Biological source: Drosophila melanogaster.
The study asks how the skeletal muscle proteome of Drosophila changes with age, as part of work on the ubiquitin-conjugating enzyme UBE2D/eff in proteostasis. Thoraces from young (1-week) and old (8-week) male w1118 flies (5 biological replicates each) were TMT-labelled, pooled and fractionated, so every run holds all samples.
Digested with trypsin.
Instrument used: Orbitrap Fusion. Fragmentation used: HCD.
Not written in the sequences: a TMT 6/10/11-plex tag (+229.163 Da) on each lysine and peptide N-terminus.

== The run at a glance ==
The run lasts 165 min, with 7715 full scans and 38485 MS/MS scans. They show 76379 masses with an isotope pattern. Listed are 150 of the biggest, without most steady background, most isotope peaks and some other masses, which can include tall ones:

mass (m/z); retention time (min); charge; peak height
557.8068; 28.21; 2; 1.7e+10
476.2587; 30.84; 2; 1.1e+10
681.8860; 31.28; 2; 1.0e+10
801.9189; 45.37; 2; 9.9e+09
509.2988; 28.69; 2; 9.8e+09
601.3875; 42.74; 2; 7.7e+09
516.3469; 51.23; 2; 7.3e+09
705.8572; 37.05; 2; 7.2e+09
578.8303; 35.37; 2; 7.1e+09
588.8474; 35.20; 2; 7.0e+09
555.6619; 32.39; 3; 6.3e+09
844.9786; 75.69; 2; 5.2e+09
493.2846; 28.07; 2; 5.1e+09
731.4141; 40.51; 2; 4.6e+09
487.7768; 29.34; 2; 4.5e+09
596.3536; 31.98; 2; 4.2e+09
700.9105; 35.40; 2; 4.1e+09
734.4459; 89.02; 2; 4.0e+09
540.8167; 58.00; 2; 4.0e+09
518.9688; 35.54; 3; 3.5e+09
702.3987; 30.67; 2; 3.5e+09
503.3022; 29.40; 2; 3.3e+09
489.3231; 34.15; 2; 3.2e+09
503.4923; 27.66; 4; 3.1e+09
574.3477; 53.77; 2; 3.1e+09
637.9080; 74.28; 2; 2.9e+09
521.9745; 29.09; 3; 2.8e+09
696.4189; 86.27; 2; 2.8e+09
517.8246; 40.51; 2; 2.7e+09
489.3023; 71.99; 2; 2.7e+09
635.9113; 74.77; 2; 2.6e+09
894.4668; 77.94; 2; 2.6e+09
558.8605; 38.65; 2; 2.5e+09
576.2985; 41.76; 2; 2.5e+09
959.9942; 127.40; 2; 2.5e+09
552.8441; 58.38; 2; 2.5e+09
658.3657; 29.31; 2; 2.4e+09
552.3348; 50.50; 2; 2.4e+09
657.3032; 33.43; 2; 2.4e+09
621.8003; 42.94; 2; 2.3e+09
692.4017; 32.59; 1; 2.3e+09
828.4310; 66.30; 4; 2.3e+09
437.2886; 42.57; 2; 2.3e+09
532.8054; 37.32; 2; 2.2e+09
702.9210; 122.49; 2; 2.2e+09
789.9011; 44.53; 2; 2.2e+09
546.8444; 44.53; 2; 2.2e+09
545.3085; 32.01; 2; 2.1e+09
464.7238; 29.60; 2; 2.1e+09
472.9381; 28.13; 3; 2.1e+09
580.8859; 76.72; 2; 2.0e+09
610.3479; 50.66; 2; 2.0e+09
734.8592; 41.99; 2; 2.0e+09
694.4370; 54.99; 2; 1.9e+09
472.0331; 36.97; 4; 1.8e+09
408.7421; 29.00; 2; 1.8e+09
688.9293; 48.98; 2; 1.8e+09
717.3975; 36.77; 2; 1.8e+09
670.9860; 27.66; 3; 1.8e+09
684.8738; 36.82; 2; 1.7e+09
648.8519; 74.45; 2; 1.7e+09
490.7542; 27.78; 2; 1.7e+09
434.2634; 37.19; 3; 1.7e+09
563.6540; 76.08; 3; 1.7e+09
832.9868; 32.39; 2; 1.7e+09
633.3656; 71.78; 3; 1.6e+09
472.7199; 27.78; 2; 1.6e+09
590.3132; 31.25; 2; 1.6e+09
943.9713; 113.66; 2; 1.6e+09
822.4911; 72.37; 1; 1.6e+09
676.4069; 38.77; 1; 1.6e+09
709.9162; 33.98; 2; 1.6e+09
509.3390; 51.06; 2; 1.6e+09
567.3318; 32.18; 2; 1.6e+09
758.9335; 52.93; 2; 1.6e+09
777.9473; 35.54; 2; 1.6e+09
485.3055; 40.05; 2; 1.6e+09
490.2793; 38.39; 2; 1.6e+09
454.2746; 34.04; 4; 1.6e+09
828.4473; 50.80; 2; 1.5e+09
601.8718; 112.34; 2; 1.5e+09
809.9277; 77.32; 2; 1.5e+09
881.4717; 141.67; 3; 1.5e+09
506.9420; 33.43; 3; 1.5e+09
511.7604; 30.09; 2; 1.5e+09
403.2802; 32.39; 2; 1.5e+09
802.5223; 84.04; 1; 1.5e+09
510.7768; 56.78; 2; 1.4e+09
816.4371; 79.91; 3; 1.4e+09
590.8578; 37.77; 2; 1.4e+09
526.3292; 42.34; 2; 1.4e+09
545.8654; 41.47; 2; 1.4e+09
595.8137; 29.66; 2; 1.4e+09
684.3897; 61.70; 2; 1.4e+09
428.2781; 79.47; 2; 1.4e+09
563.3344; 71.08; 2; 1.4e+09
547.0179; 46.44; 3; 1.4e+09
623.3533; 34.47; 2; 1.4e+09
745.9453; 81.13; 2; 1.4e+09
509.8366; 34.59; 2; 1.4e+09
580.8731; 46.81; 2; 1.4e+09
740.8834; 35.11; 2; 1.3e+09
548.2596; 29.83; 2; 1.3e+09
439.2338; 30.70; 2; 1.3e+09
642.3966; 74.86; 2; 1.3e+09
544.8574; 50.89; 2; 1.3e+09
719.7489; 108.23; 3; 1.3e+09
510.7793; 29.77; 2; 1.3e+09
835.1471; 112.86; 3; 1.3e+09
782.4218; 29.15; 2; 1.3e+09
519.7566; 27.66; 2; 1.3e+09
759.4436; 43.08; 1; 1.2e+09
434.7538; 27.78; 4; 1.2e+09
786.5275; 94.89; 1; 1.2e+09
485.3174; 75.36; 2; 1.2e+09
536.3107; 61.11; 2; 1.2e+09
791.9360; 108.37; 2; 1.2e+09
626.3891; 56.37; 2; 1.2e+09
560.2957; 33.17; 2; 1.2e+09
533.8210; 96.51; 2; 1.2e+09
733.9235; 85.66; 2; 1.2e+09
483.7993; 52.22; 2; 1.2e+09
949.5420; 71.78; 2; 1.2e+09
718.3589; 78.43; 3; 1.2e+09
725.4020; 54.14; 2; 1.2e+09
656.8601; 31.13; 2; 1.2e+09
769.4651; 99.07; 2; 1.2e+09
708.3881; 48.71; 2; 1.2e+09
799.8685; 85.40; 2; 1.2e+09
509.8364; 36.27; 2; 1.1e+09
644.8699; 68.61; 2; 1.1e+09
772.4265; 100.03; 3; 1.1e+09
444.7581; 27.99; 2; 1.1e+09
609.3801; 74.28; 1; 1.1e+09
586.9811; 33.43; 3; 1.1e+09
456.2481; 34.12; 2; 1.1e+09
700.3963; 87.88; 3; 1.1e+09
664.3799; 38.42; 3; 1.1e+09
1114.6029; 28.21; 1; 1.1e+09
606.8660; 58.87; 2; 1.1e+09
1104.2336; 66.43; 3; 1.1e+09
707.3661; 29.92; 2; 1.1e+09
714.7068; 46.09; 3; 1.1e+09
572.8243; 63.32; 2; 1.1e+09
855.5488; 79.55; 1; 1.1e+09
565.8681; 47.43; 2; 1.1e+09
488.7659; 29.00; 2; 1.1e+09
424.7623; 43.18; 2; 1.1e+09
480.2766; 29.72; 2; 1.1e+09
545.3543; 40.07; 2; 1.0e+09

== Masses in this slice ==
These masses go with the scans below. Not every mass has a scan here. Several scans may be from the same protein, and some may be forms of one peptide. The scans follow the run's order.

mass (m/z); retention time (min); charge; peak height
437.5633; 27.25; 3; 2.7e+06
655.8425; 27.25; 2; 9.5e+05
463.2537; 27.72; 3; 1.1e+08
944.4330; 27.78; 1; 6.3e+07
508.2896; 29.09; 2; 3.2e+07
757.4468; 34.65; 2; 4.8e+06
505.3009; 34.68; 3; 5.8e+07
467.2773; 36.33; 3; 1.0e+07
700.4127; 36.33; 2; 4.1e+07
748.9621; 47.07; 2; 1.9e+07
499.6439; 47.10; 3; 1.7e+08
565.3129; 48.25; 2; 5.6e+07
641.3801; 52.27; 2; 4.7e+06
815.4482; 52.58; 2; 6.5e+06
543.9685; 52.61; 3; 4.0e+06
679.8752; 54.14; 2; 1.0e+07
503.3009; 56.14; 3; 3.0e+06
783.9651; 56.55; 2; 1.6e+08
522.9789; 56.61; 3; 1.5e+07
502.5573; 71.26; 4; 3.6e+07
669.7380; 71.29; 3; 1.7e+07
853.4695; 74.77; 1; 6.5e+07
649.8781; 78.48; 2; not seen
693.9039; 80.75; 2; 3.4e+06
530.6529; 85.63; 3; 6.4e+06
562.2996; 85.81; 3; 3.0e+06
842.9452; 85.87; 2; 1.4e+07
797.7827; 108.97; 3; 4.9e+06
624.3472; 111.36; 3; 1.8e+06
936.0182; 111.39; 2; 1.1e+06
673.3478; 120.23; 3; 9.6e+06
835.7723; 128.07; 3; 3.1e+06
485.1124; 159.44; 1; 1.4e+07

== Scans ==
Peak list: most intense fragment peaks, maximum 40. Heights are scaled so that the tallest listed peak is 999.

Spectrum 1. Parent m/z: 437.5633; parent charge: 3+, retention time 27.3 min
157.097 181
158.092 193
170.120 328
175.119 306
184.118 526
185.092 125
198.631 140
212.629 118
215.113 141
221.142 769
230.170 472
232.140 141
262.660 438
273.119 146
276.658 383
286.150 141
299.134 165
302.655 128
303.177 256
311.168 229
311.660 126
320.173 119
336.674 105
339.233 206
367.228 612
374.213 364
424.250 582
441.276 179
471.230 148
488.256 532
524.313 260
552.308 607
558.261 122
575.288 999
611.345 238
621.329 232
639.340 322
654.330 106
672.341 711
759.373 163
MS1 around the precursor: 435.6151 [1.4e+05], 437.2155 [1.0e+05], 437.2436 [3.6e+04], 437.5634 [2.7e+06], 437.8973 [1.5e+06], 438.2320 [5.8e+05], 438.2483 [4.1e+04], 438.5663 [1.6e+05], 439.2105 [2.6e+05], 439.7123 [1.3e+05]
Best hit: HGQSPSNAAGR - 0.99
Protein: LD44824p (vlc, Q7K1T1)
Fragment assignments: 157.097 = internal-SP-CO, 158.092 = y1-NH3, 175.119 = y1, 184.118 = b1++, 185.092 = internal-SP, 212.629 = b2++, 215.113 = y2-NH3, 230.170 = whole tag, 232.140 = y2, 273.119 = internal-GQS, 276.658 = b3++, 286.150 = y3-NH3, 299.134 = internal-PSN, 303.177 = y3, 311.168 = b4-H2O++, 311.660 = b4-NH3++, 320.173 = b4++, 336.674 = y7++, 339.233 = a1, 367.228 = b1, 374.213 = y4, 424.250 = b2, 471.230 = y5-NH3, 488.256 = y5, 524.313 = a3, 552.308 = b3, 558.261 = y6-NH3, 575.288 = y6, 611.345 = a4, 621.329 = b4-H2O, 639.340 = b4, 654.330 = y7-H2O, 672.341 = y7, 759.373 = y8

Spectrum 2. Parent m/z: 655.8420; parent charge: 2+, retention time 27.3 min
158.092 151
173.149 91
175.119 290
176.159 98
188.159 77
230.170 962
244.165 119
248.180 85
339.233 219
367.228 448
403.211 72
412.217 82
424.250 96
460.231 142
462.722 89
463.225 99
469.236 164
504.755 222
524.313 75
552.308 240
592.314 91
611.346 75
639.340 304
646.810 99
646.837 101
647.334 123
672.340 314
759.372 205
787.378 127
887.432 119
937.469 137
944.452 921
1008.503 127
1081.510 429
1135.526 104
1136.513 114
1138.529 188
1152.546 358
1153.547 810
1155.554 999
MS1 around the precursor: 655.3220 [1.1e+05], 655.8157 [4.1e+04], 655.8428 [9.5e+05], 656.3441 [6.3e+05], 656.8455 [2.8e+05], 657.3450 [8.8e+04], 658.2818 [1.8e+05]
Same neutral mass as scan 1, in a different charge state and at about the same time. Shared peaks include scan 1's b1, b2, b3, b4, y1, y7 and y8.
Best hit: HGQSPSNAAGR - 0.99
Protein: LD44824p (vlc, Q7K1T1)
Fragment assignments: 158.092 = y1-NH3, 175.119 = y1, 230.170 = whole tag, 339.233 = a1, 367.228 = b1, 403.211 = b6-H2O++, 412.217 = b6++, 424.250 = b2, 460.231 = b7-H2O++, 469.236 = b7++, 504.755 = b8++, 524.313 = a3, 552.308 = b3, 611.346 = a4, 639.340 = b4, 646.837 = precursor-H2O++, 647.334 = precursor-H2O++ iso1, 672.340 = y7, 759.372 = y8, 887.432 = y9, 937.469 = b7, 944.452 = y10, 1008.503 = b8

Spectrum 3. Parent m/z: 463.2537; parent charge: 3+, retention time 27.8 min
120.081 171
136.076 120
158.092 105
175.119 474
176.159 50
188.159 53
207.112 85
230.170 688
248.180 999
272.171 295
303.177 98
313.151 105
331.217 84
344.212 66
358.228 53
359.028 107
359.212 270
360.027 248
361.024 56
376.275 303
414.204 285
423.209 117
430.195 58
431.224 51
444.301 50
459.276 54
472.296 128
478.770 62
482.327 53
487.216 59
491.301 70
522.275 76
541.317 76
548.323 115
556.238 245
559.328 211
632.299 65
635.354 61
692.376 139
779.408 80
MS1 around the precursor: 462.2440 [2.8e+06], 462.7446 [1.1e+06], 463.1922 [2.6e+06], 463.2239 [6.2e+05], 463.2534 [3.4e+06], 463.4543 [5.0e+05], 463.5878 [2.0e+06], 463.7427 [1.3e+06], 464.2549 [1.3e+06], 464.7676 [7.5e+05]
Best hit: RLQEAEEQR - 0.75; alternatively other - 0.25
Protein: Limpet, isoform K (Lmpt, Q7KUQ6), if the peptide is right
Fragment assignments: 158.092 = y1-NH3, 175.119 = y1, 230.170 = whole tag, 303.177 = y2, 414.204 = y3-H2O, 478.770 = b6++, 482.327 = b2-NH3, 632.299 = y5

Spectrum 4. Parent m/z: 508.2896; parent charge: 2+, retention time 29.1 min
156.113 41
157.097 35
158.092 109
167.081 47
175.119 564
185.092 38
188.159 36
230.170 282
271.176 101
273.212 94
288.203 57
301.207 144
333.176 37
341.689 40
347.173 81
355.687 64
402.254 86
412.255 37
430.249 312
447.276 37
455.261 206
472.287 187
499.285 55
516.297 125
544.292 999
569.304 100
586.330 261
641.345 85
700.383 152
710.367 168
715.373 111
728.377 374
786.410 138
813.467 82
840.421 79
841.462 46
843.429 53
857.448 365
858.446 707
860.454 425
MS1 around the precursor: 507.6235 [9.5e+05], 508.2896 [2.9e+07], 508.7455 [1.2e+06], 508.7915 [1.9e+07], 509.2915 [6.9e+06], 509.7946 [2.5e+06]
Best hit: AENPSLR - 0.99
Protein: GH10002p (Dmel\CG6013, Q9VE08)
Fragment assignments: 157.097 = internal-PS-CO, 158.092 = y1-NH3, 167.081 = internal-PS-H2O, 175.119 = y1, 185.092 = internal-PS, 230.170 = whole tag, 271.176 = y2-NH3, 273.212 = a1, 288.203 = y2, 301.207 = b1, 402.254 = a2, 430.249 = b2, 455.261 = y4-NH3, 472.287 = y4, 499.285 = precursor-H2O++, 516.297 = a3, 544.292 = b3, 569.304 = y5-NH3, 586.330 = y5, 641.345 = b4, 700.383 = a5, 710.367 = b5-H2O, 715.373 = y6, 728.377 = b5, 813.467 = a6, 841.462 = b6

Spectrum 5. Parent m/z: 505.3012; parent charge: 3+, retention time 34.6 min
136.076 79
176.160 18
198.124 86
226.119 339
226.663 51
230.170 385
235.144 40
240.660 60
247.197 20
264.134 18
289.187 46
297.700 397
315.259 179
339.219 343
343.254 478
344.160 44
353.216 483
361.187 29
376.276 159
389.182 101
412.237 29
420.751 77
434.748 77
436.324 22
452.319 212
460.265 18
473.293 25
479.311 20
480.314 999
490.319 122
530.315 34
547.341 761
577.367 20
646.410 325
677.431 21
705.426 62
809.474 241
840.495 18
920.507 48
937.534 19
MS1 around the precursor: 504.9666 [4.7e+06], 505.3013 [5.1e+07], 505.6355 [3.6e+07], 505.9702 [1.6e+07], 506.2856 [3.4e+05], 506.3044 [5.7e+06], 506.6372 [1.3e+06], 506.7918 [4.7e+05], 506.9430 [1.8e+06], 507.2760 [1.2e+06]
Best hit: IHPQYVGNK - 0.99
Protein: Serine protease persephone (psh, Q9VWU1)
Fragment assignments: 136.076 = Imm-Y, 198.124 = internal-PQ-CO, 226.119 = internal-PQ, 230.170 = whole tag, 240.660 = b2++, 289.187 = b3++, 315.259 = a1, 343.254 = b1, 353.216 = b4++, 376.276 = y1, 389.182 = internal-PQY, 434.748 = b5++, 452.319 = a2, 473.293 = y2-NH3, 480.314 = b2, 490.319 = y2, 530.315 = y3-NH3, 547.341 = y3, 577.367 = b3, 646.410 = y4, 677.431 = a4, 705.426 = b4, 809.474 = y5, 920.507 = y6-NH3, 937.534 = y6

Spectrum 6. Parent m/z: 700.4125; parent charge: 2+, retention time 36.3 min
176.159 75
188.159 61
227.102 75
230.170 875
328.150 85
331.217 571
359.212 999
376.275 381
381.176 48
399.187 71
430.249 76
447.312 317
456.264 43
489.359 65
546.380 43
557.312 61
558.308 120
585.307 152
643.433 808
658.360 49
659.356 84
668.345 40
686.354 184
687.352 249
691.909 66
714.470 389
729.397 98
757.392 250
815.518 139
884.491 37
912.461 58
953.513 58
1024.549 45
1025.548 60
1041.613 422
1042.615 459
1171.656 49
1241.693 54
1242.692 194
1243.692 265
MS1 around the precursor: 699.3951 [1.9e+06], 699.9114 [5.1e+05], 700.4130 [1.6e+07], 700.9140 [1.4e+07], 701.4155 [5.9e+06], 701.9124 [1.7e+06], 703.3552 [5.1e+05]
Best hit: EPETAPVAK - 0.99
Protein: Cortactin, isoform A (Cortactin, Q9VDF4)
Fragment assignments: 227.102 = internal-PE, 230.170 = whole tag, 328.150 = internal-PET, 331.217 = a1, 359.212 = b1, 376.275 = y1, 399.187 = internal-PETA, 447.312 = y2, 456.264 = b2, 546.380 = y3, 557.312 = a3, 585.307 = b3, 643.433 = y4, 658.360 = a4, 668.345 = b4-H2O, 686.354 = b4, 714.470 = y5, 729.397 = a5, 757.392 = b5, 815.518 = y6, 953.513 = b7, 1024.549 = b8, 1041.613 = y8, 1042.615 = y8 iso1
Likely interfering peptide: EAQEPQIK [z=2] - 430.249 = b2, 489.359 = y2, 558.308 = b3, 687.352 = b4, 912.461 = b6, 1025.548 = b7

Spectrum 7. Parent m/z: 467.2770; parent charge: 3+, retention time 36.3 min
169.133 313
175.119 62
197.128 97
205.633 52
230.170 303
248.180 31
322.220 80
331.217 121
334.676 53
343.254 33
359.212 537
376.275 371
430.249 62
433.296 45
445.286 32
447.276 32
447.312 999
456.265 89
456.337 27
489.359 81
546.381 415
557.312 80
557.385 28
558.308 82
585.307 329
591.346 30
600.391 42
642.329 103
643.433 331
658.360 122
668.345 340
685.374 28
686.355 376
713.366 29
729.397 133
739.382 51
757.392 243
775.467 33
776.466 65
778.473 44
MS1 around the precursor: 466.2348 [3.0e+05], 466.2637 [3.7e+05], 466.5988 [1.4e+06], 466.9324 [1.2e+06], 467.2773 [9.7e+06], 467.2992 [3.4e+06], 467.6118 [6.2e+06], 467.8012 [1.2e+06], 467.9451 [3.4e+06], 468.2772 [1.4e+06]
Same neutral mass as scan 6, at another charge and at about the same time. The peaks in common include that scan's b2, b3, b4, b5, y1, y2, y3 and y4.
Best hit: EPETAPVAK - 0.99
Protein: Cortactin, isoform A (Cortactin, Q9VDF4)
Fragment assignments: 169.133 = internal-PV-CO, 197.128 = internal-PV, 230.170 = whole tag, 322.220 = y4++, 331.217 = a1, 359.212 = b1, 376.275 = y1, 447.312 = y2, 456.265 = b2, 546.381 = y3, 557.312 = a3, 585.307 = b3, 643.433 = y4, 658.360 = a4, 668.345 = b4-H2O, 686.355 = b4, 729.397 = a5, 739.382 = b5-H2O, 757.392 = b5

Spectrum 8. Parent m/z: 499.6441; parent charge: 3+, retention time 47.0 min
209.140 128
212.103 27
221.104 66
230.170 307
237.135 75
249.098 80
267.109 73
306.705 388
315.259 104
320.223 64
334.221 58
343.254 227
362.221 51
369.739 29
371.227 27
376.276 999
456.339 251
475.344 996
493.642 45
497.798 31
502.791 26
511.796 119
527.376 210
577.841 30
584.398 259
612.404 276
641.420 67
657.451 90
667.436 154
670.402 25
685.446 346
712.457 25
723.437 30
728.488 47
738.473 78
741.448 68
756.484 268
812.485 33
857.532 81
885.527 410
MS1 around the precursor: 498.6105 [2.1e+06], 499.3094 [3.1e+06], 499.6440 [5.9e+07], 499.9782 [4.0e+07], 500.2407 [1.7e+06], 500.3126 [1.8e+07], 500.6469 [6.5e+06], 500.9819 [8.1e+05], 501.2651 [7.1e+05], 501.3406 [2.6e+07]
Best hit: ILAGTAEHVK - 0.99
Protein: GM12308p (CG32549-RA, D0IQG9)
Fragment assignments: 209.140 = internal-HV-CO, 230.170 = whole tag, 237.135 = internal-HV, 249.098 = internal-EH-H2O, 267.109 = internal-EH, 306.705 = y3++, 315.259 = a1, 343.254 = b1, 362.221 = y4-H2O++, 371.227 = y4++, 376.276 = y1, 456.339 = b2, 475.344 = y2, 493.642 = precursor-H2O+++, 502.791 = b8-H2O++, 511.796 = b8++, 527.376 = b3, 577.841 = y9++, 584.398 = b4, 612.404 = y3, 657.451 = a5, 667.436 = b5-H2O, 685.446 = b5, 723.437 = y4-H2O, 728.488 = a6, 738.473 = b6-H2O, 741.448 = y4, 756.484 = b6, 812.485 = y5, 857.532 = a7, 885.527 = b7

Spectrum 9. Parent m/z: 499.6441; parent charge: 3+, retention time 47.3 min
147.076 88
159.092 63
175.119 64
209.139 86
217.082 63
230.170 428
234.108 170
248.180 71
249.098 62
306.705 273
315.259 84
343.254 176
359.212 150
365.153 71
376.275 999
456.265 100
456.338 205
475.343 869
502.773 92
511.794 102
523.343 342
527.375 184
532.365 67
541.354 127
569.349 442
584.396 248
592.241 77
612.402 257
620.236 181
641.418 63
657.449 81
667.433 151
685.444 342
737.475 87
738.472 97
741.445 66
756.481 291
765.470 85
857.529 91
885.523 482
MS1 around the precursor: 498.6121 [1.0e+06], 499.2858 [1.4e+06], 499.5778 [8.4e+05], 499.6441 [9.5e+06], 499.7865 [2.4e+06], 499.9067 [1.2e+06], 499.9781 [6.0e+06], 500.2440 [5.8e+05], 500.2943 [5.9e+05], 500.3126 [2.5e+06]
The same precursor as scan 8 and at about the same time. Recurring here: scan 8's b6, b7, b8++, y1, y2, y3, y3++ and y4.
Best hit: ILAGTAEHVK - 0.99
Protein: GM12308p (CG32549-RA, D0IQG9)
Fragment assignments: 230.170 = whole tag, 306.705 = y3++, 315.259 = a1, 343.254 = b1, 376.275 = y1, 456.338 = b2, 475.343 = y2, 511.794 = b8++, 527.375 = b3, 584.396 = b4, 612.402 = y3, 657.449 = a5, 667.433 = b5-H2O, 685.444 = b5, 738.472 = b6-H2O, 741.445 = y4, 756.481 = b6, 857.529 = a7, 885.523 = b7

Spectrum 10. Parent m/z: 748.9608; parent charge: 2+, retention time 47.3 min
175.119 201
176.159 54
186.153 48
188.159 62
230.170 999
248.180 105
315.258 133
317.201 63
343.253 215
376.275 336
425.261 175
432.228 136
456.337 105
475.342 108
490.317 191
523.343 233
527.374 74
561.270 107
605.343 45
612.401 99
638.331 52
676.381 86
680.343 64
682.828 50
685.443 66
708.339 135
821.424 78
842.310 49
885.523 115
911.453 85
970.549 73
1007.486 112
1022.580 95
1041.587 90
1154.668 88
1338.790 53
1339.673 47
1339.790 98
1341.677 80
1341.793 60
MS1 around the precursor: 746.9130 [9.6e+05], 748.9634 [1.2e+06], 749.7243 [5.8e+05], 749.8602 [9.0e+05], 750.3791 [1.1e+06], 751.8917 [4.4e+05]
The same neutral mass as scan 8, in a different charge state and at about the same time. The peaks in common include that scan's b1, b2, b3, b5, b7, y1, y2 and y3.
Best hit: ILAGTAEHVK - 0.99
Protein: GM12308p (CG32549-RA, D0IQG9)
Fragment assignments: 230.170 = whole tag, 315.258 = a1, 343.253 = b1, 376.275 = y1, 456.337 = b2, 475.342 = y2, 527.374 = b3, 612.401 = y3, 685.443 = b5, 885.523 = b7, 970.549 = y7, 1022.580 = b8, 1041.587 = y8, 1154.668 = y9

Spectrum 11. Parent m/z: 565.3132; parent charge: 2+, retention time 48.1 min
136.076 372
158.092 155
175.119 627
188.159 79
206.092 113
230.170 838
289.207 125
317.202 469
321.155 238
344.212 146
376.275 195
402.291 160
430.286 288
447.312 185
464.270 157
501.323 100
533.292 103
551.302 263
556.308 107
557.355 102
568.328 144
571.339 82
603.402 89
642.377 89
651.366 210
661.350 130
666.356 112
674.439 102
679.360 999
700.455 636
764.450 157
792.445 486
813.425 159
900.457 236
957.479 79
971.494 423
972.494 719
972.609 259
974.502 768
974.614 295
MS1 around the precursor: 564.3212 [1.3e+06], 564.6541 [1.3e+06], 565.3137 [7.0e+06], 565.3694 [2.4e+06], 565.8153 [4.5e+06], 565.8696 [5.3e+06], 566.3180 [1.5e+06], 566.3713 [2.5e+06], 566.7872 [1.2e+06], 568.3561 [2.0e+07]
Best hit: SFSQLYR - 0.99
Protein: RE03785p (Ugt37D1, Q8SZD9)
Fragment assignments: 136.076 = Imm-Y, 158.092 = y1-NH3, 175.119 = y1, 230.170 = whole tag, 289.207 = a1, 317.202 = b1, 321.155 = y2-NH3, 464.270 = b2, 533.292 = b3-H2O, 551.302 = b3, 556.308 = precursor-H2O++, 651.366 = a4, 661.350 = b4-H2O, 666.356 = y5, 679.360 = b4, 764.450 = a5, 792.445 = b5, 813.425 = y6

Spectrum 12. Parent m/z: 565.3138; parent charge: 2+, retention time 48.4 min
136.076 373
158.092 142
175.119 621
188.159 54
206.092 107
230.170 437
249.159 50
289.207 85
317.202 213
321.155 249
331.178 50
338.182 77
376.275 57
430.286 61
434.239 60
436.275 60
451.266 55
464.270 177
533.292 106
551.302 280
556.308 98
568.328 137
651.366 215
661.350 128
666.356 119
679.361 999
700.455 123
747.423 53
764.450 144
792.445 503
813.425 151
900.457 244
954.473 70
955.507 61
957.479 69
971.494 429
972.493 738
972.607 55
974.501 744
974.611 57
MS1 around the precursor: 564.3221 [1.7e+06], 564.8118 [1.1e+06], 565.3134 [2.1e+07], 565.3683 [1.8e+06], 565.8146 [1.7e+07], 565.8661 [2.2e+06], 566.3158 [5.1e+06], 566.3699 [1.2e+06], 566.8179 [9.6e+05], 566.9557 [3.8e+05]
The same precursor as scan 11 and at about the same time. The peaks in common include that scan's b1, b2, b3, b4, b5, y1, y5 and y6.
Best hit: SFSQLYR - 0.99
Protein: RE03785p (Ugt37D1, Q8SZD9)
Fragment assignments: 136.076 = Imm-Y, 158.092 = y1-NH3, 175.119 = y1, 230.170 = whole tag, 289.207 = a1, 317.202 = b1, 321.155 = y2-NH3, 338.182 = y2, 434.239 = y3-NH3, 436.275 = a2, 451.266 = y3, 464.270 = b2, 533.292 = b3-H2O, 551.302 = b3, 556.308 = precursor-H2O++, 651.366 = a4, 661.350 = b4-H2O, 666.356 = y5, 679.361 = b4, 764.450 = a5, 792.445 = b5, 813.425 = y6, 955.507 = b6

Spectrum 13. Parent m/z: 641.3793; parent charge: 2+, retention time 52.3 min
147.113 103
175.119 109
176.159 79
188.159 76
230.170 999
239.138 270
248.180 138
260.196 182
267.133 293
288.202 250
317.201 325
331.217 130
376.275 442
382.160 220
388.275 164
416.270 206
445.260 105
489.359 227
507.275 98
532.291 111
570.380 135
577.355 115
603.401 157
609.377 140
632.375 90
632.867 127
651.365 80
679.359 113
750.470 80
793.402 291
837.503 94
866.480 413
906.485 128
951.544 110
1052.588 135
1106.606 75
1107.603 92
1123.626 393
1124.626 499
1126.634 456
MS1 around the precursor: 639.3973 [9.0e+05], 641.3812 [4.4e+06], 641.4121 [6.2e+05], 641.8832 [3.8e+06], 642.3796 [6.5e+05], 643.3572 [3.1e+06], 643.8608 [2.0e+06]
Best hit: TNSFNLK - 0.99
Protein: Chloride channel protein 2 (ClC-a, Q9VGH7)
Fragment assignments: 230.170 = whole tag, 331.217 = b1, 376.275 = y1, 445.260 = b2, 489.359 = y2, 532.291 = b3, 603.401 = y3, 632.375 = precursor-H2O++, 632.867 = precursor-NH3++, 651.365 = a4, 679.359 = b4, 750.470 = y4, 793.402 = b5, 837.503 = y5, 906.485 = b6, 951.544 = y6

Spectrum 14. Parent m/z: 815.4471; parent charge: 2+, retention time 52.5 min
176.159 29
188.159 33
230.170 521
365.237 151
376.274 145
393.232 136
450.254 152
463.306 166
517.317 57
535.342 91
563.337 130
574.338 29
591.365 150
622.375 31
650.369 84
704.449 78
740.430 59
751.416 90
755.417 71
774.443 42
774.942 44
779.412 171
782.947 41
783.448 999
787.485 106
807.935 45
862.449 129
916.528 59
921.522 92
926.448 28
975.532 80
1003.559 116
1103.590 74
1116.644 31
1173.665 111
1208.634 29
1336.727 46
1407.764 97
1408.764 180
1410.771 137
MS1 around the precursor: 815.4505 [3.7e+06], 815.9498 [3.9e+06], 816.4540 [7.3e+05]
Best hit: YGLSEM(+15.99)IQSK - 0.99
Protein: Aspartate--tRNA ligase, cytoplasmic (AspRS, Q9XYM1)
Fragment assignments: 230.170 = whole tag, 365.237 = a1, 376.274 = y1, 393.232 = b1, 450.254 = b2, 463.306 = y2, 535.342 = a3, 563.337 = b3, 574.338 = y3-NH3, 591.365 = y3, 622.375 = a4, 650.369 = b4, 704.449 = y4, 751.416 = a5, 779.412 = b5, 783.448 = precursor-CH4SO++, 787.485 = y5-CH4SO, 862.449 = b6-CH4SO, 916.528 = y6-CH4SO, 926.448 = b6, 975.532 = b7-CH4SO, 1003.559 = y7-CH4SO, 1103.590 = b8-CH4SO, 1116.644 = y8-CH4SO, 1173.665 = y9-CH4SO

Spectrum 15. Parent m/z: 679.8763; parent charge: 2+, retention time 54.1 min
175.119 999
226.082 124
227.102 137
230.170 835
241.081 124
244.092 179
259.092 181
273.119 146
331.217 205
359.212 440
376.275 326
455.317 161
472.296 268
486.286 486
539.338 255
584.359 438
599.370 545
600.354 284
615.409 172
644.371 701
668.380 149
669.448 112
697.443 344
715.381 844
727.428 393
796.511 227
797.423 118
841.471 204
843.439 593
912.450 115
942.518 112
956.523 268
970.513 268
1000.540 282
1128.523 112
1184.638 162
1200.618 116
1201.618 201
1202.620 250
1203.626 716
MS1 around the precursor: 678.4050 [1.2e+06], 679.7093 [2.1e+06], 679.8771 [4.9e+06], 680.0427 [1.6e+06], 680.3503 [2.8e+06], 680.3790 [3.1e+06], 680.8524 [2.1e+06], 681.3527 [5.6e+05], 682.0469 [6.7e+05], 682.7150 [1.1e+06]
Best hit: ELQDQLLDR - 0.99
Protein: Limpet, isoform K (Lmpt, Q7KUQ6)
Fragment assignments: 175.119 = y1, 230.170 = whole tag, 244.092 = internal-QD, 273.119 = y2-NH3, 331.217 = a1, 359.212 = b1, 472.296 = b2, 600.354 = b3, 644.371 = y5, 715.381 = b4, 843.439 = b5, 956.523 = b6, 1000.540 = y8, 1184.638 = b8

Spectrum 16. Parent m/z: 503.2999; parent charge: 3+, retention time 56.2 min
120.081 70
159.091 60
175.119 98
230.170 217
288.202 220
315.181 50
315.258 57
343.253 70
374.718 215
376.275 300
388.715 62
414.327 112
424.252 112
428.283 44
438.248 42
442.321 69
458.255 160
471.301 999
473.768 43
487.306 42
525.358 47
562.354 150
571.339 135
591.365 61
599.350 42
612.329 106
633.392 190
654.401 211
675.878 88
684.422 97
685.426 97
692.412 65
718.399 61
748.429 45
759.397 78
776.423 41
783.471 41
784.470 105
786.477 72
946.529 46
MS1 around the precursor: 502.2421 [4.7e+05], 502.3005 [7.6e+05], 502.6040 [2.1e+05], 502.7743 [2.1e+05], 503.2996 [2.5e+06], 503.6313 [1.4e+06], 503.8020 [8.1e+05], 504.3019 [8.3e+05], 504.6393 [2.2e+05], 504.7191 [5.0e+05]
Best hit: RENFVAWK - 0.90
Protein: DnaJ homolog subfamily C member 25 homolog (CG7872, Q9VXT2)
Fragment assignments: 120.081 = Imm-F, 159.091 = Imm-W, 230.170 = whole tag, 315.181 = b3++, 376.275 = y1, 388.715 = b4++, 438.248 = b5++, 473.768 = b6++, 562.354 = y2, 612.329 = b3-NH3, 633.392 = y3, 748.429 = a4, 759.397 = b4-NH3, 776.423 = b4, 946.529 = b6

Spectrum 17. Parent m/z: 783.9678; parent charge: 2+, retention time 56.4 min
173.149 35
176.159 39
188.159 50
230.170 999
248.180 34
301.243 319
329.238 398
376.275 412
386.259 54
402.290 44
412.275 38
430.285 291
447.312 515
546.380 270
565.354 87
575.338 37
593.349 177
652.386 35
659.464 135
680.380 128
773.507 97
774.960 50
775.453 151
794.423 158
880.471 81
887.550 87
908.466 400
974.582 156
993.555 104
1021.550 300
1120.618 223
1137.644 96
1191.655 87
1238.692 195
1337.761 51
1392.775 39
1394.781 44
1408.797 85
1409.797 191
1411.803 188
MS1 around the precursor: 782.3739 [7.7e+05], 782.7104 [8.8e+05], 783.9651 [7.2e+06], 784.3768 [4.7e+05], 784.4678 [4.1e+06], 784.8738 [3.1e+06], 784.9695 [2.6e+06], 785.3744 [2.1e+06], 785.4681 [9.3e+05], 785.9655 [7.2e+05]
Best hit: VTYSNNLVAK - 0.99
Protein: GH14494p (Dmel\CG17919, Q9VI09)
Fragment assignments: 230.170 = whole tag, 301.243 = a1, 329.238 = b1, 376.275 = y1, 402.290 = a2, 412.275 = b2-H2O, 430.285 = b2, 447.312 = y2, 546.380 = y3, 565.354 = a3, 575.338 = b3-H2O, 593.349 = b3, 652.386 = a4, 659.464 = y4, 680.380 = b4, 773.507 = y5, 774.960 = precursor-H2O++, 775.453 = precursor-NH3++, 794.423 = b5, 880.471 = a6, 887.550 = y6, 908.466 = b6, 974.582 = y7, 993.555 = a7, 1021.550 = b7, 1120.618 = b8, 1137.644 = y8, 1191.655 = b9, 1238.692 = y9

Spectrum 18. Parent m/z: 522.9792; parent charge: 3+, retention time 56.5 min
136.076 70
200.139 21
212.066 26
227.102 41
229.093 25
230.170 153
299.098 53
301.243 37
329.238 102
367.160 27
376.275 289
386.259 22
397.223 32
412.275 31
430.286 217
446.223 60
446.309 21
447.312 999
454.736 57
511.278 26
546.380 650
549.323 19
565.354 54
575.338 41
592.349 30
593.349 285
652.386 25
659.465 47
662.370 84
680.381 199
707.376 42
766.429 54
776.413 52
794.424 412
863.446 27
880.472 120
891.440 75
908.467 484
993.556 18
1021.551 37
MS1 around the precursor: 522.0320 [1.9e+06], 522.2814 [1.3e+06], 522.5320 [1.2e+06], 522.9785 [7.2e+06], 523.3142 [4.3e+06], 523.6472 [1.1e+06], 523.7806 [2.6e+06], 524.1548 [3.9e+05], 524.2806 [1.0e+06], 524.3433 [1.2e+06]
The same neutral mass as scan 17, at another charge and at about the same time. Recurring here: scan 17's b4, b5, b6, b7, y1, y2, y3 and y4.
Best hit: VTYSNNLVAK - 0.99
Protein: GH14494p (Dmel\CG17919, Q9VI09)
Fragment assignments: 136.076 = Imm-Y, 229.093 = internal-NN, 230.170 = whole tag, 301.243 = a1, 329.238 = b1, 376.275 = y1, 412.275 = b2-H2O, 430.286 = b2, 447.312 = y2, 546.380 = y3, 565.354 = a3, 575.338 = b3-H2O, 593.349 = b3, 652.386 = a4, 659.465 = y4, 662.370 = b4-H2O, 680.381 = b4, 766.429 = a5, 776.413 = b5-H2O, 794.424 = b5, 880.472 = a6, 891.440 = b6-NH3, 908.467 = b6, 993.556 = a7, 1021.551 = b7

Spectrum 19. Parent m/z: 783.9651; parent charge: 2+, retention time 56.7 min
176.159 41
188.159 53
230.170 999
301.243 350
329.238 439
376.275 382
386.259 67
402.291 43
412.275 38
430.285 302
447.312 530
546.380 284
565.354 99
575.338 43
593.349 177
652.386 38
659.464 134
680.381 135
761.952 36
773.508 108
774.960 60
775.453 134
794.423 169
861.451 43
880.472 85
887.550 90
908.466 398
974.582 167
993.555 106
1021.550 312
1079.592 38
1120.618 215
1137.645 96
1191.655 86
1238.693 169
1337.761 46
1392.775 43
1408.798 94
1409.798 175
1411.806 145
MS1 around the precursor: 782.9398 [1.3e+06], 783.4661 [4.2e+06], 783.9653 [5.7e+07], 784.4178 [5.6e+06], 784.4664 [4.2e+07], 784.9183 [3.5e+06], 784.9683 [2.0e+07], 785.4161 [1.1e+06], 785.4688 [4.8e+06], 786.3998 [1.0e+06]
The same neutral mass as scan 18, in a different charge state and at about the same time. Shared peaks include that scan's b4, b5, b6, b7, y1, y2, y3 and y4.
Best hit: VTYSNNLVAK - 0.99
Protein: GH14494p (Dmel\CG17919, Q9VI09)
Fragment assignments: 230.170 = whole tag, 301.243 = a1, 329.238 = b1, 376.275 = y1, 402.291 = a2, 412.275 = b2-H2O, 430.285 = b2, 447.312 = y2, 546.380 = y3, 565.354 = a3, 575.338 = b3-H2O, 593.349 = b3, 652.386 = a4, 659.464 = y4, 680.381 = b4, 773.508 = y5, 774.960 = precursor-H2O++, 775.453 = precursor-NH3++, 794.423 = b5, 880.472 = a6, 887.550 = y6, 908.466 = b6, 974.582 = y7, 993.555 = a7, 1021.550 = b7, 1120.618 = b8, 1137.645 = y8, 1191.655 = b9, 1238.693 = y9

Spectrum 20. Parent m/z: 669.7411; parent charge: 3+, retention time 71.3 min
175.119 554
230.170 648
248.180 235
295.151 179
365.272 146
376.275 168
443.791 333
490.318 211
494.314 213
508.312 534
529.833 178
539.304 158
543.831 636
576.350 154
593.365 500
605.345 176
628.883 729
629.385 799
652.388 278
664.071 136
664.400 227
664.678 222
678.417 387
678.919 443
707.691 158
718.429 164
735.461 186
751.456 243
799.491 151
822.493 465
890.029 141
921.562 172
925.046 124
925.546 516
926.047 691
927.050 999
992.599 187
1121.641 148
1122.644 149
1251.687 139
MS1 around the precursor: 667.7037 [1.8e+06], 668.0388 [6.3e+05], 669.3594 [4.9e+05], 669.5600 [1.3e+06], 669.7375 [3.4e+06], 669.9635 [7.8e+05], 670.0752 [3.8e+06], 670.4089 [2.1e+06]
Best hit: AKVEEAVAVLQVHR - 0.99
Protein: Polyadenylate-binding protein (pAbp, P21187)
Fragment assignments: 175.119 = y1, 230.170 = whole tag, 295.151 = y2-NH3, 443.791 = b4++, 508.312 = b5++, 539.304 = y4, 543.831 = b6++, 593.365 = b7++, 628.883 = b8++, 629.385 = b8++ iso1, 652.388 = y5, 664.071 = precursor-NH3+++, 664.400 = precursor-NH3+++ iso1, 678.417 = b9++, 678.919 = b9++ iso1, 751.456 = y6, 822.493 = y7, 921.562 = y8, 992.599 = y9, 1121.641 = y10, 1122.644 = y10 iso1

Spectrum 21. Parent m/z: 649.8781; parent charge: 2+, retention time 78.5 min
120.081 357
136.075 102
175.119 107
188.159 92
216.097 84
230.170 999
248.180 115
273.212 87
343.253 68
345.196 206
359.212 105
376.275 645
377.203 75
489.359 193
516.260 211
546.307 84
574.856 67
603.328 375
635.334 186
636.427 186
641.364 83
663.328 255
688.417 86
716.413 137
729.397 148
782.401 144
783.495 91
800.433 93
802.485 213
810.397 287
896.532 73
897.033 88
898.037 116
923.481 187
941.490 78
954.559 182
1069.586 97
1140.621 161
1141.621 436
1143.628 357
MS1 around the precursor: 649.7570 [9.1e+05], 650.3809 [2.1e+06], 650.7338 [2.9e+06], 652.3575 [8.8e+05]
Best hit: DGNFFLK - 0.98
Protein: LD44824p (vlc, Q7K1T1)
Fragment assignments: 120.081 = Imm-F, 230.170 = whole tag, 345.196 = b1, 376.275 = y1, 489.359 = y2, 516.260 = b3, 635.334 = a4, 636.427 = y3, 641.364 = precursor-NH3++, 663.328 = b4, 782.401 = a5, 783.495 = y4, 810.397 = b5, 923.481 = b6, 954.559 = y6

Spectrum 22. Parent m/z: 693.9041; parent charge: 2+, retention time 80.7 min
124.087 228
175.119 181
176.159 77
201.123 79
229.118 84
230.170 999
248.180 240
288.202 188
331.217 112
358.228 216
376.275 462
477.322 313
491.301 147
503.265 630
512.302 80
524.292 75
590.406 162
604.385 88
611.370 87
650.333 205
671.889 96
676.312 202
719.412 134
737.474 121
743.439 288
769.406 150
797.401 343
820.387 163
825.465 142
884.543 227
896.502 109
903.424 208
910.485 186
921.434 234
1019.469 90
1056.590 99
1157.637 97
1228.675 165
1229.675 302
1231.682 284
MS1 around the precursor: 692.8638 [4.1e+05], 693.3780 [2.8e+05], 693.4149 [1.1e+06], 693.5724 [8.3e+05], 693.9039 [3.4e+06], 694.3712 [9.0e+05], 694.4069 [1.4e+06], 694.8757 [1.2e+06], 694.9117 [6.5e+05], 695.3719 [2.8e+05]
Best hit: TGDFFITK - 0.99
Protein: LD27564p (Dmel\CG9986, Q9VAU6)
Fragment assignments: 230.170 = whole tag, 331.217 = b1, 376.275 = y1, 477.322 = y2, 503.265 = b3, 590.406 = y3, 650.333 = b4, 737.474 = y4, 769.406 = a5, 797.401 = b5, 884.543 = y5, 910.485 = b6, 1056.590 = y7

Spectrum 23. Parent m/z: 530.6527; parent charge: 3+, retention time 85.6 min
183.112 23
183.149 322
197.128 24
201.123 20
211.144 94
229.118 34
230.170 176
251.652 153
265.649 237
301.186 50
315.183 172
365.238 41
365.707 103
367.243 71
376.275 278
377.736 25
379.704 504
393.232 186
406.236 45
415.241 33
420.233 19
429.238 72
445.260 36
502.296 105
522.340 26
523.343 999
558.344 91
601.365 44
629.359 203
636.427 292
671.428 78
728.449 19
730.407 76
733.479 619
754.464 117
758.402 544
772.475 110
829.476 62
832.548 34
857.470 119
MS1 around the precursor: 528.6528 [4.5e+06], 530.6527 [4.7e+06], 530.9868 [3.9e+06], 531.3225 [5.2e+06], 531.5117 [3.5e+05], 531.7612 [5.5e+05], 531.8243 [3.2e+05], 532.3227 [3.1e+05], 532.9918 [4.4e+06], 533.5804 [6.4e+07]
Best hit: YHVEVPIFK - 0.99
Protein: LD27203p (Vajk4, Q7K0W4)
Fragment assignments: 183.149 = internal-PI-CO, 197.128 = internal-VP, 201.123 = internal-VE-CO, 211.144 = internal-PI, 229.118 = internal-VE, 230.170 = whole tag, 265.649 = b2++, 315.183 = b3++, 365.238 = a1, 367.243 = y4++, 376.275 = y1, 379.704 = b4++, 393.232 = b1, 420.233 = b5-H2O++, 429.238 = b5++, 502.296 = a2, 523.343 = y2, 601.365 = a3, 629.359 = b3, 636.427 = y3, 730.407 = a4, 733.479 = y4, 758.402 = b4, 829.476 = a5, 832.548 = y5, 857.470 = b5

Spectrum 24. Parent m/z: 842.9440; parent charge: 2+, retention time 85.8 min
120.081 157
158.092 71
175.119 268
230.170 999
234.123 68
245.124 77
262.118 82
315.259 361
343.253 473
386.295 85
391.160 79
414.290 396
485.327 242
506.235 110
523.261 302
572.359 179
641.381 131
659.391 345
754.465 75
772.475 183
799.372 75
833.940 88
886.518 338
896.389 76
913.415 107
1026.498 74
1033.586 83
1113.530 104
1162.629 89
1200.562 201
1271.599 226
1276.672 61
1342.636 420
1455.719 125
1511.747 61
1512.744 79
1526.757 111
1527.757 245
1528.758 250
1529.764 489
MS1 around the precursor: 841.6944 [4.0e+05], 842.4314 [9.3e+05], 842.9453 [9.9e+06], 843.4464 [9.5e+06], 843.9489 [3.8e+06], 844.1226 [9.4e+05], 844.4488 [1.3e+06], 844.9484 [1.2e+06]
Best hit: LAASSINFENFSR - 0.99
Protein: Limpet, isoform K (Lmpt, Q7KUQ6)
Fragment assignments: 120.081 = Imm-F, 158.092 = y1-NH3, 175.119 = y1, 230.170 = whole tag, 234.123 = internal-NF-CO, 245.124 = y2-NH3, 262.118 = internal-NF, 315.259 = a1, 343.253 = b1, 386.295 = a2, 391.160 = internal-NFE, 414.290 = b2, 485.327 = b3, 506.235 = y4-NH3, 523.261 = y4, 572.359 = b4, 641.381 = b5-H2O, 659.391 = b5, 754.465 = b6-H2O, 772.475 = b6, 799.372 = y6, 833.940 = precursor-H2O++, 886.518 = b7, 896.389 = y7-NH3, 913.415 = y7, 1026.498 = y8, 1033.586 = b8, 1113.530 = y9, 1162.629 = b9, 1200.562 = y10, 1271.599 = y11, 1276.672 = b10, 1342.636 = y12

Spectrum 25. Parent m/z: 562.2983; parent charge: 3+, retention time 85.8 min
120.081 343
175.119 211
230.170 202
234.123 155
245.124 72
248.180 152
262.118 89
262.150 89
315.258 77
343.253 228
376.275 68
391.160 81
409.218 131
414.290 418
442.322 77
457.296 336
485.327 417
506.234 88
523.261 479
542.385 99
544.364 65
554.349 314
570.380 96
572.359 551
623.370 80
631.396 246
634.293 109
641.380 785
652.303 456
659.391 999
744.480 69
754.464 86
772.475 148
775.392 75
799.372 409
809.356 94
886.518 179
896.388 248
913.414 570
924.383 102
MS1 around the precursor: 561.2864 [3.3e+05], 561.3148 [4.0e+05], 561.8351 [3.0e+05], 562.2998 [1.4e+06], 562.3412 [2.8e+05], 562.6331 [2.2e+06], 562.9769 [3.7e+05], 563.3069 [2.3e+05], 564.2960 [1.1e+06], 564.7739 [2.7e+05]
Same neutral mass as scan 24, in a different charge state and at about the same time. Recurring here: scan 24's b4, b5, b6, b7, y1, y4, y6 and y7.
Best hit: LAASSINFENFSR - 0.99
Protein: Limpet, isoform K (Lmpt, Q7KUQ6)
Fragment assignments: 120.081 = Imm-F, 175.119 = y1, 230.170 = whole tag, 234.123 = internal-NF-CO, 245.124 = y2-NH3, 262.118 = internal-NF, 262.150 = y2, 315.258 = a1, 343.253 = b1, 391.160 = internal-NFE, 409.218 = y3, 414.290 = b2, 485.327 = b3, 506.234 = y4-NH3, 523.261 = y4, 544.364 = a4, 554.349 = b4-H2O, 572.359 = b4, 631.396 = a5, 634.293 = y5-H2O, 641.380 = b5-H2O, 652.303 = y5, 659.391 = b5, 744.480 = a6, 754.464 = b6-H2O, 772.475 = b6, 799.372 = y6, 886.518 = b7, 896.388 = y7-NH3, 913.414 = y7

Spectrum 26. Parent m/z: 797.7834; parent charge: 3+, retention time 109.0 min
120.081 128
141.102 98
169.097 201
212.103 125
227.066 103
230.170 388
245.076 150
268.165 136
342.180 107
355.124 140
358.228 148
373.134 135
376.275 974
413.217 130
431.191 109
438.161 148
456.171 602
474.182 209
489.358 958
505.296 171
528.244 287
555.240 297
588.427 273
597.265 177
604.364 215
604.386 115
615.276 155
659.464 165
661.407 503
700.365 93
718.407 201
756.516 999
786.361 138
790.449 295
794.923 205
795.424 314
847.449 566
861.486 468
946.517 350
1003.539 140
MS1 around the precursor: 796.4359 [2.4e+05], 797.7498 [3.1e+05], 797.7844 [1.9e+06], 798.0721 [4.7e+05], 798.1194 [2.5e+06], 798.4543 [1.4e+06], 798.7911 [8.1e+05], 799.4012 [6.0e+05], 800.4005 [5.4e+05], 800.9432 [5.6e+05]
Best hit: QFVNEVGTNNFGVPAVIK - 0.99
Protein: Large ribosomal subunit protein uL3m (mRpL3, Q9VXQ0)
Fragment assignments: 120.081 = Imm-F, 141.102 = internal-PA-CO, 169.097 = internal-PA, 230.170 = whole tag, 268.165 = internal-VPA, 358.228 = b1, 376.275 = y1, 489.358 = y2, 505.296 = b2, 588.427 = y3, 604.364 = b3, 659.464 = y4, 718.407 = b4, 756.516 = y5, 847.449 = b5, 946.517 = b6, 1003.539 = b7

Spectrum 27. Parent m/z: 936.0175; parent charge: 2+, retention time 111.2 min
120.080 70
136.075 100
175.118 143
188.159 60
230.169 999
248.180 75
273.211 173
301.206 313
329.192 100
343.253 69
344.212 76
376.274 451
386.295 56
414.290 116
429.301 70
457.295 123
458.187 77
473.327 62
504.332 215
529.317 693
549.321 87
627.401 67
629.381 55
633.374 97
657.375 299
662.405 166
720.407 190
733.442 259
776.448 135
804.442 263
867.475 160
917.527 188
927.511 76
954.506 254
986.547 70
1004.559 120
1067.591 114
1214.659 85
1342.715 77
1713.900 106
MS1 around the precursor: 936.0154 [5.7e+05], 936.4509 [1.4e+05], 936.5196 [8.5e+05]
Best hit: ALDQFLSFSEQK - 0.99
Protein: Structural maintenance of chromosomes protein (SMC3, Q24098)
Fragment assignments: 120.080 = Imm-F, 230.169 = whole tag, 273.211 = a1, 301.206 = b1, 376.274 = y1, 386.295 = a2, 414.290 = b2, 504.332 = y2, 529.317 = b3, 629.381 = a4, 633.374 = y3, 657.375 = b4, 720.407 = y4, 776.448 = a5, 804.442 = b5, 867.475 = y5, 917.527 = b6, 927.511 = precursor-NH3++, 954.506 = y6, 986.547 = b7-H2O, 1004.559 = b7, 1067.591 = y7, 1214.659 = y8, 1342.715 = y9

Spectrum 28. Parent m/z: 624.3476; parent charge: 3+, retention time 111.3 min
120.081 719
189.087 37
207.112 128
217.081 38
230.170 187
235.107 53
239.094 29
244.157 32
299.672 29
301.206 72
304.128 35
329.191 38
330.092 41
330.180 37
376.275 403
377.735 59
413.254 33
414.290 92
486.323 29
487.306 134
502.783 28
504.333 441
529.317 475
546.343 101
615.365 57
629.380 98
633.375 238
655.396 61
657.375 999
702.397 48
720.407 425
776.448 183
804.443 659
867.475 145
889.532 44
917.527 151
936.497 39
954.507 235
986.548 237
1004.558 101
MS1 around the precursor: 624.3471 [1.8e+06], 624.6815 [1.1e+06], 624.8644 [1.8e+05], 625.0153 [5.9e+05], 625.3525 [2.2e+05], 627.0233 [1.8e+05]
Same neutral mass as scan 27, in a different charge state and at about the same time. Recurring here: scan 27's b6, b7, y1, y2, y3, y4, y5 and y6.
Best hit: ALDQFLSFSEQK - 0.99
Protein: Structural maintenance of chromosomes protein (SMC3, Q24098)
Fragment assignments: 120.081 = Imm-F, 189.087 = internal-SE-CO, 207.112 = internal-SF-CO, 217.081 = internal-SE, 230.170 = whole tag, 235.107 = internal-SF, 244.157 = y2-NH3++, 301.206 = b1, 376.275 = y1, 414.290 = b2, 486.323 = y2-H2O, 487.306 = y2-NH3, 504.333 = y2, 529.317 = b3, 615.365 = y3-H2O, 629.380 = a4, 633.375 = y3, 657.375 = b4, 702.397 = y4-H2O, 720.407 = y4, 776.448 = a5, 804.443 = b5, 867.475 = y5, 889.532 = a6, 917.527 = b6, 936.497 = y6-H2O, 954.507 = y6, 986.548 = b7-H2O, 1004.558 = b7

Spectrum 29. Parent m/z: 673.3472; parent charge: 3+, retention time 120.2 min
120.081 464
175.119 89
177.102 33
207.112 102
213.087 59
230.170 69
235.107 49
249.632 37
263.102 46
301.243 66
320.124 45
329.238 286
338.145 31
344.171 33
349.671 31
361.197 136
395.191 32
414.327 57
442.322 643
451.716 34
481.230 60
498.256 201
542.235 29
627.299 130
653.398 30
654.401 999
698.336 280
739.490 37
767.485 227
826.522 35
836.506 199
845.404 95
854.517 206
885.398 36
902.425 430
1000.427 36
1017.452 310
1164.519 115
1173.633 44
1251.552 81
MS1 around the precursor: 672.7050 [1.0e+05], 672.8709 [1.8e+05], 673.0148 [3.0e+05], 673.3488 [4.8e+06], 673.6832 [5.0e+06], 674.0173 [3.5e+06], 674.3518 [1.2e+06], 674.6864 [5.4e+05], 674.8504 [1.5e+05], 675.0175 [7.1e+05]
Best hit: VIPDLSFDGFAEHWR - 0.99
Protein: NAD-dependent protein deacetylase Sirt2 (Sirt2, Q9I7I7)
Fragment assignments: 120.081 = Imm-F, 175.119 = y1, 207.112 = internal-SF-CO, 213.087 = internal-PD, 230.170 = whole tag, 235.107 = internal-SF, 249.632 = y3++, 263.102 = internal-FD, 301.243 = a1, 320.124 = internal-FDG, 329.238 = b1, 338.145 = internal-AEH, 344.171 = y2-NH3, 349.671 = y5++, 361.197 = y2, 414.327 = a2, 442.322 = b2, 451.716 = y7++, 481.230 = y3-NH3, 498.256 = y3, 627.299 = y4, 654.401 = b4, 698.336 = y5, 739.490 = a5, 767.485 = b5, 826.522 = a6, 836.506 = b6-H2O, 845.404 = y6, 854.517 = b6, 885.398 = y7-NH3, 902.425 = y7, 1000.427 = y8-NH3, 1017.452 = y8, 1164.519 = y9, 1173.633 = b9, 1251.552 = y10

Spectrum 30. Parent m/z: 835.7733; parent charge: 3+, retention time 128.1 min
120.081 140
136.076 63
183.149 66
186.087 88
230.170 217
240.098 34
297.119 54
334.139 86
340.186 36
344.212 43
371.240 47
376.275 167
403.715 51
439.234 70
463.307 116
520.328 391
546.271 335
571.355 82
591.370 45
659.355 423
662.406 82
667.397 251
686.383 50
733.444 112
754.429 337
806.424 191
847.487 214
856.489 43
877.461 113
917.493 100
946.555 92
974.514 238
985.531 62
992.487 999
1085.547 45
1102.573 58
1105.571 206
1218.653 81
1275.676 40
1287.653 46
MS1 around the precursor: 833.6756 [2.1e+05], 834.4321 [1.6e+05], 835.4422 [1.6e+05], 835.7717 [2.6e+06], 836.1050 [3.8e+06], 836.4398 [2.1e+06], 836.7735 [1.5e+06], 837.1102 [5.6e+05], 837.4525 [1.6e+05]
Best hit: NSDIFADILGQQGYSFGSK - 0.99
Protein: Cyclin-G-associated kinase (aux, Q9VMY8)
Fragment assignments: 120.081 = Imm-F, 136.076 = Imm-Y, 186.087 = internal-GQ, 230.170 = whole tag, 334.139 = internal-FAD, 344.212 = b1, 376.275 = y1, 463.307 = y2, 520.328 = y3, 546.271 = b3, 659.355 = b4, 667.397 = y4, 754.429 = y5, 806.424 = b5, 877.461 = b6, 917.493 = y6, 974.514 = y7, 992.487 = b7, 1085.547 = y8-NH3, 1102.573 = y8, 1105.571 = b8, 1218.653 = b9, 1275.676 = b10, 1287.653 = y10

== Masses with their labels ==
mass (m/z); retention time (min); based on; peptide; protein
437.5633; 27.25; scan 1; HGQSPSNAAGR; vlc
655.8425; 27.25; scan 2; HGQSPSNAAGR; vlc
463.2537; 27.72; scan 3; RLQEAEEQR (uncertain); Lmpt, if the peptide is right
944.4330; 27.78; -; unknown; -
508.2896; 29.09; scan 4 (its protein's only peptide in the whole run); AENPSLR; GH10002p (Q9VE08) (rests on one peptide)
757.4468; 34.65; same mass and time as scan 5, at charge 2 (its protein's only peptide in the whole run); IHPQYVGNK; psh (rests on one peptide)
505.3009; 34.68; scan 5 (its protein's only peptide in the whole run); IHPQYVGNK; psh (rests on one peptide)
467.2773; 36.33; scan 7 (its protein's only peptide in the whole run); EPETAPVAK; Cortactin (rests on one peptide)
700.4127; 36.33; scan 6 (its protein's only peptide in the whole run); EPETAPVAK; Cortactin (rests on one peptide)
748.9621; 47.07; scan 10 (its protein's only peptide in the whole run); ILAGTAEHVK; GM12308p (D0IQG9) (rests on one peptide)
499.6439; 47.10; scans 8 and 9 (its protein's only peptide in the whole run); ILAGTAEHVK; GM12308p (D0IQG9) (rests on one peptide)
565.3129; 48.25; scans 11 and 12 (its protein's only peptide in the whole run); SFSQLYR; Ugt37D1 (rests on one peptide)
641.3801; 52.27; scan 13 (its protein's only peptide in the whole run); TNSFNLK; ClC-a (rests on one peptide)
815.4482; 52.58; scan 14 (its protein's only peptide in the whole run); YGLSEM(+15.99)IQSK; AspRS (rests on one peptide)
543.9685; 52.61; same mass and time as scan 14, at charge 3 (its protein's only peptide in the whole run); YGLSEM(+15.99)IQSK; AspRS (rests on one peptide)
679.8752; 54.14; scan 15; ELQDQLLDR; Lmpt
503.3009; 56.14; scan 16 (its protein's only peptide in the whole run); RENFVAWK; CG7872 (rests on one peptide)
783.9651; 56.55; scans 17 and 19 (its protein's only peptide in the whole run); VTYSNNLVAK; GH14494p (Q9VI09) (rests on one peptide)
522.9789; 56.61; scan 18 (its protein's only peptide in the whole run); VTYSNNLVAK; GH14494p (Q9VI09) (rests on one peptide)
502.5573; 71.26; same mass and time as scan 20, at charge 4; AKVEEAVAVLQVHR; pAbp
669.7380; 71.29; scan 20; AKVEEAVAVLQVHR; pAbp
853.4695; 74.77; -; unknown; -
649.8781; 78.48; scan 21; DGNFFLK; vlc
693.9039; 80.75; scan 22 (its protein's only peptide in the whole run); TGDFFITK; LD27564p (Q9VAU6) (rests on one peptide)
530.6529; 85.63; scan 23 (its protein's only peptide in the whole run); YHVEVPIFK; Vajk4 (rests on one peptide)
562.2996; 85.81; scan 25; LAASSINFENFSR; Lmpt
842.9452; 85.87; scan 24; LAASSINFENFSR; Lmpt
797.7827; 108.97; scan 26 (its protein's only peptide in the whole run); QFVNEVGTNNFGVPAVIK; mRpL3 (rests on one peptide)
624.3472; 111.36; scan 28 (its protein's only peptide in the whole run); ALDQFLSFSEQK; SMC3 (rests on one peptide)
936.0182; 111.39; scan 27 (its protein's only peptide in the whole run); ALDQFLSFSEQK; SMC3 (rests on one peptide)
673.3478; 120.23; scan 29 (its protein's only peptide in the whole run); VIPDLSFDGFAEHWR; Sirt2 (rests on one peptide)
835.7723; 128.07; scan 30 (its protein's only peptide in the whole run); NSDIFADILGQQGYSFGSK; aux (rests on one peptide)
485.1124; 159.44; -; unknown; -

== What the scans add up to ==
- Scans 1, 2 and 21: 2 peptides of LD44824p (vlc, Q7K1T1). These scans cover residues 231-241 and 382-388 of its 605 residues.
- Scans 15, 24 and 25: 2 peptides of Limpet, isoform K (Lmpt, Q7KUQ6). These scans cover residues 1417-1438 of its 2147 residues. Scan 3 may belong here too.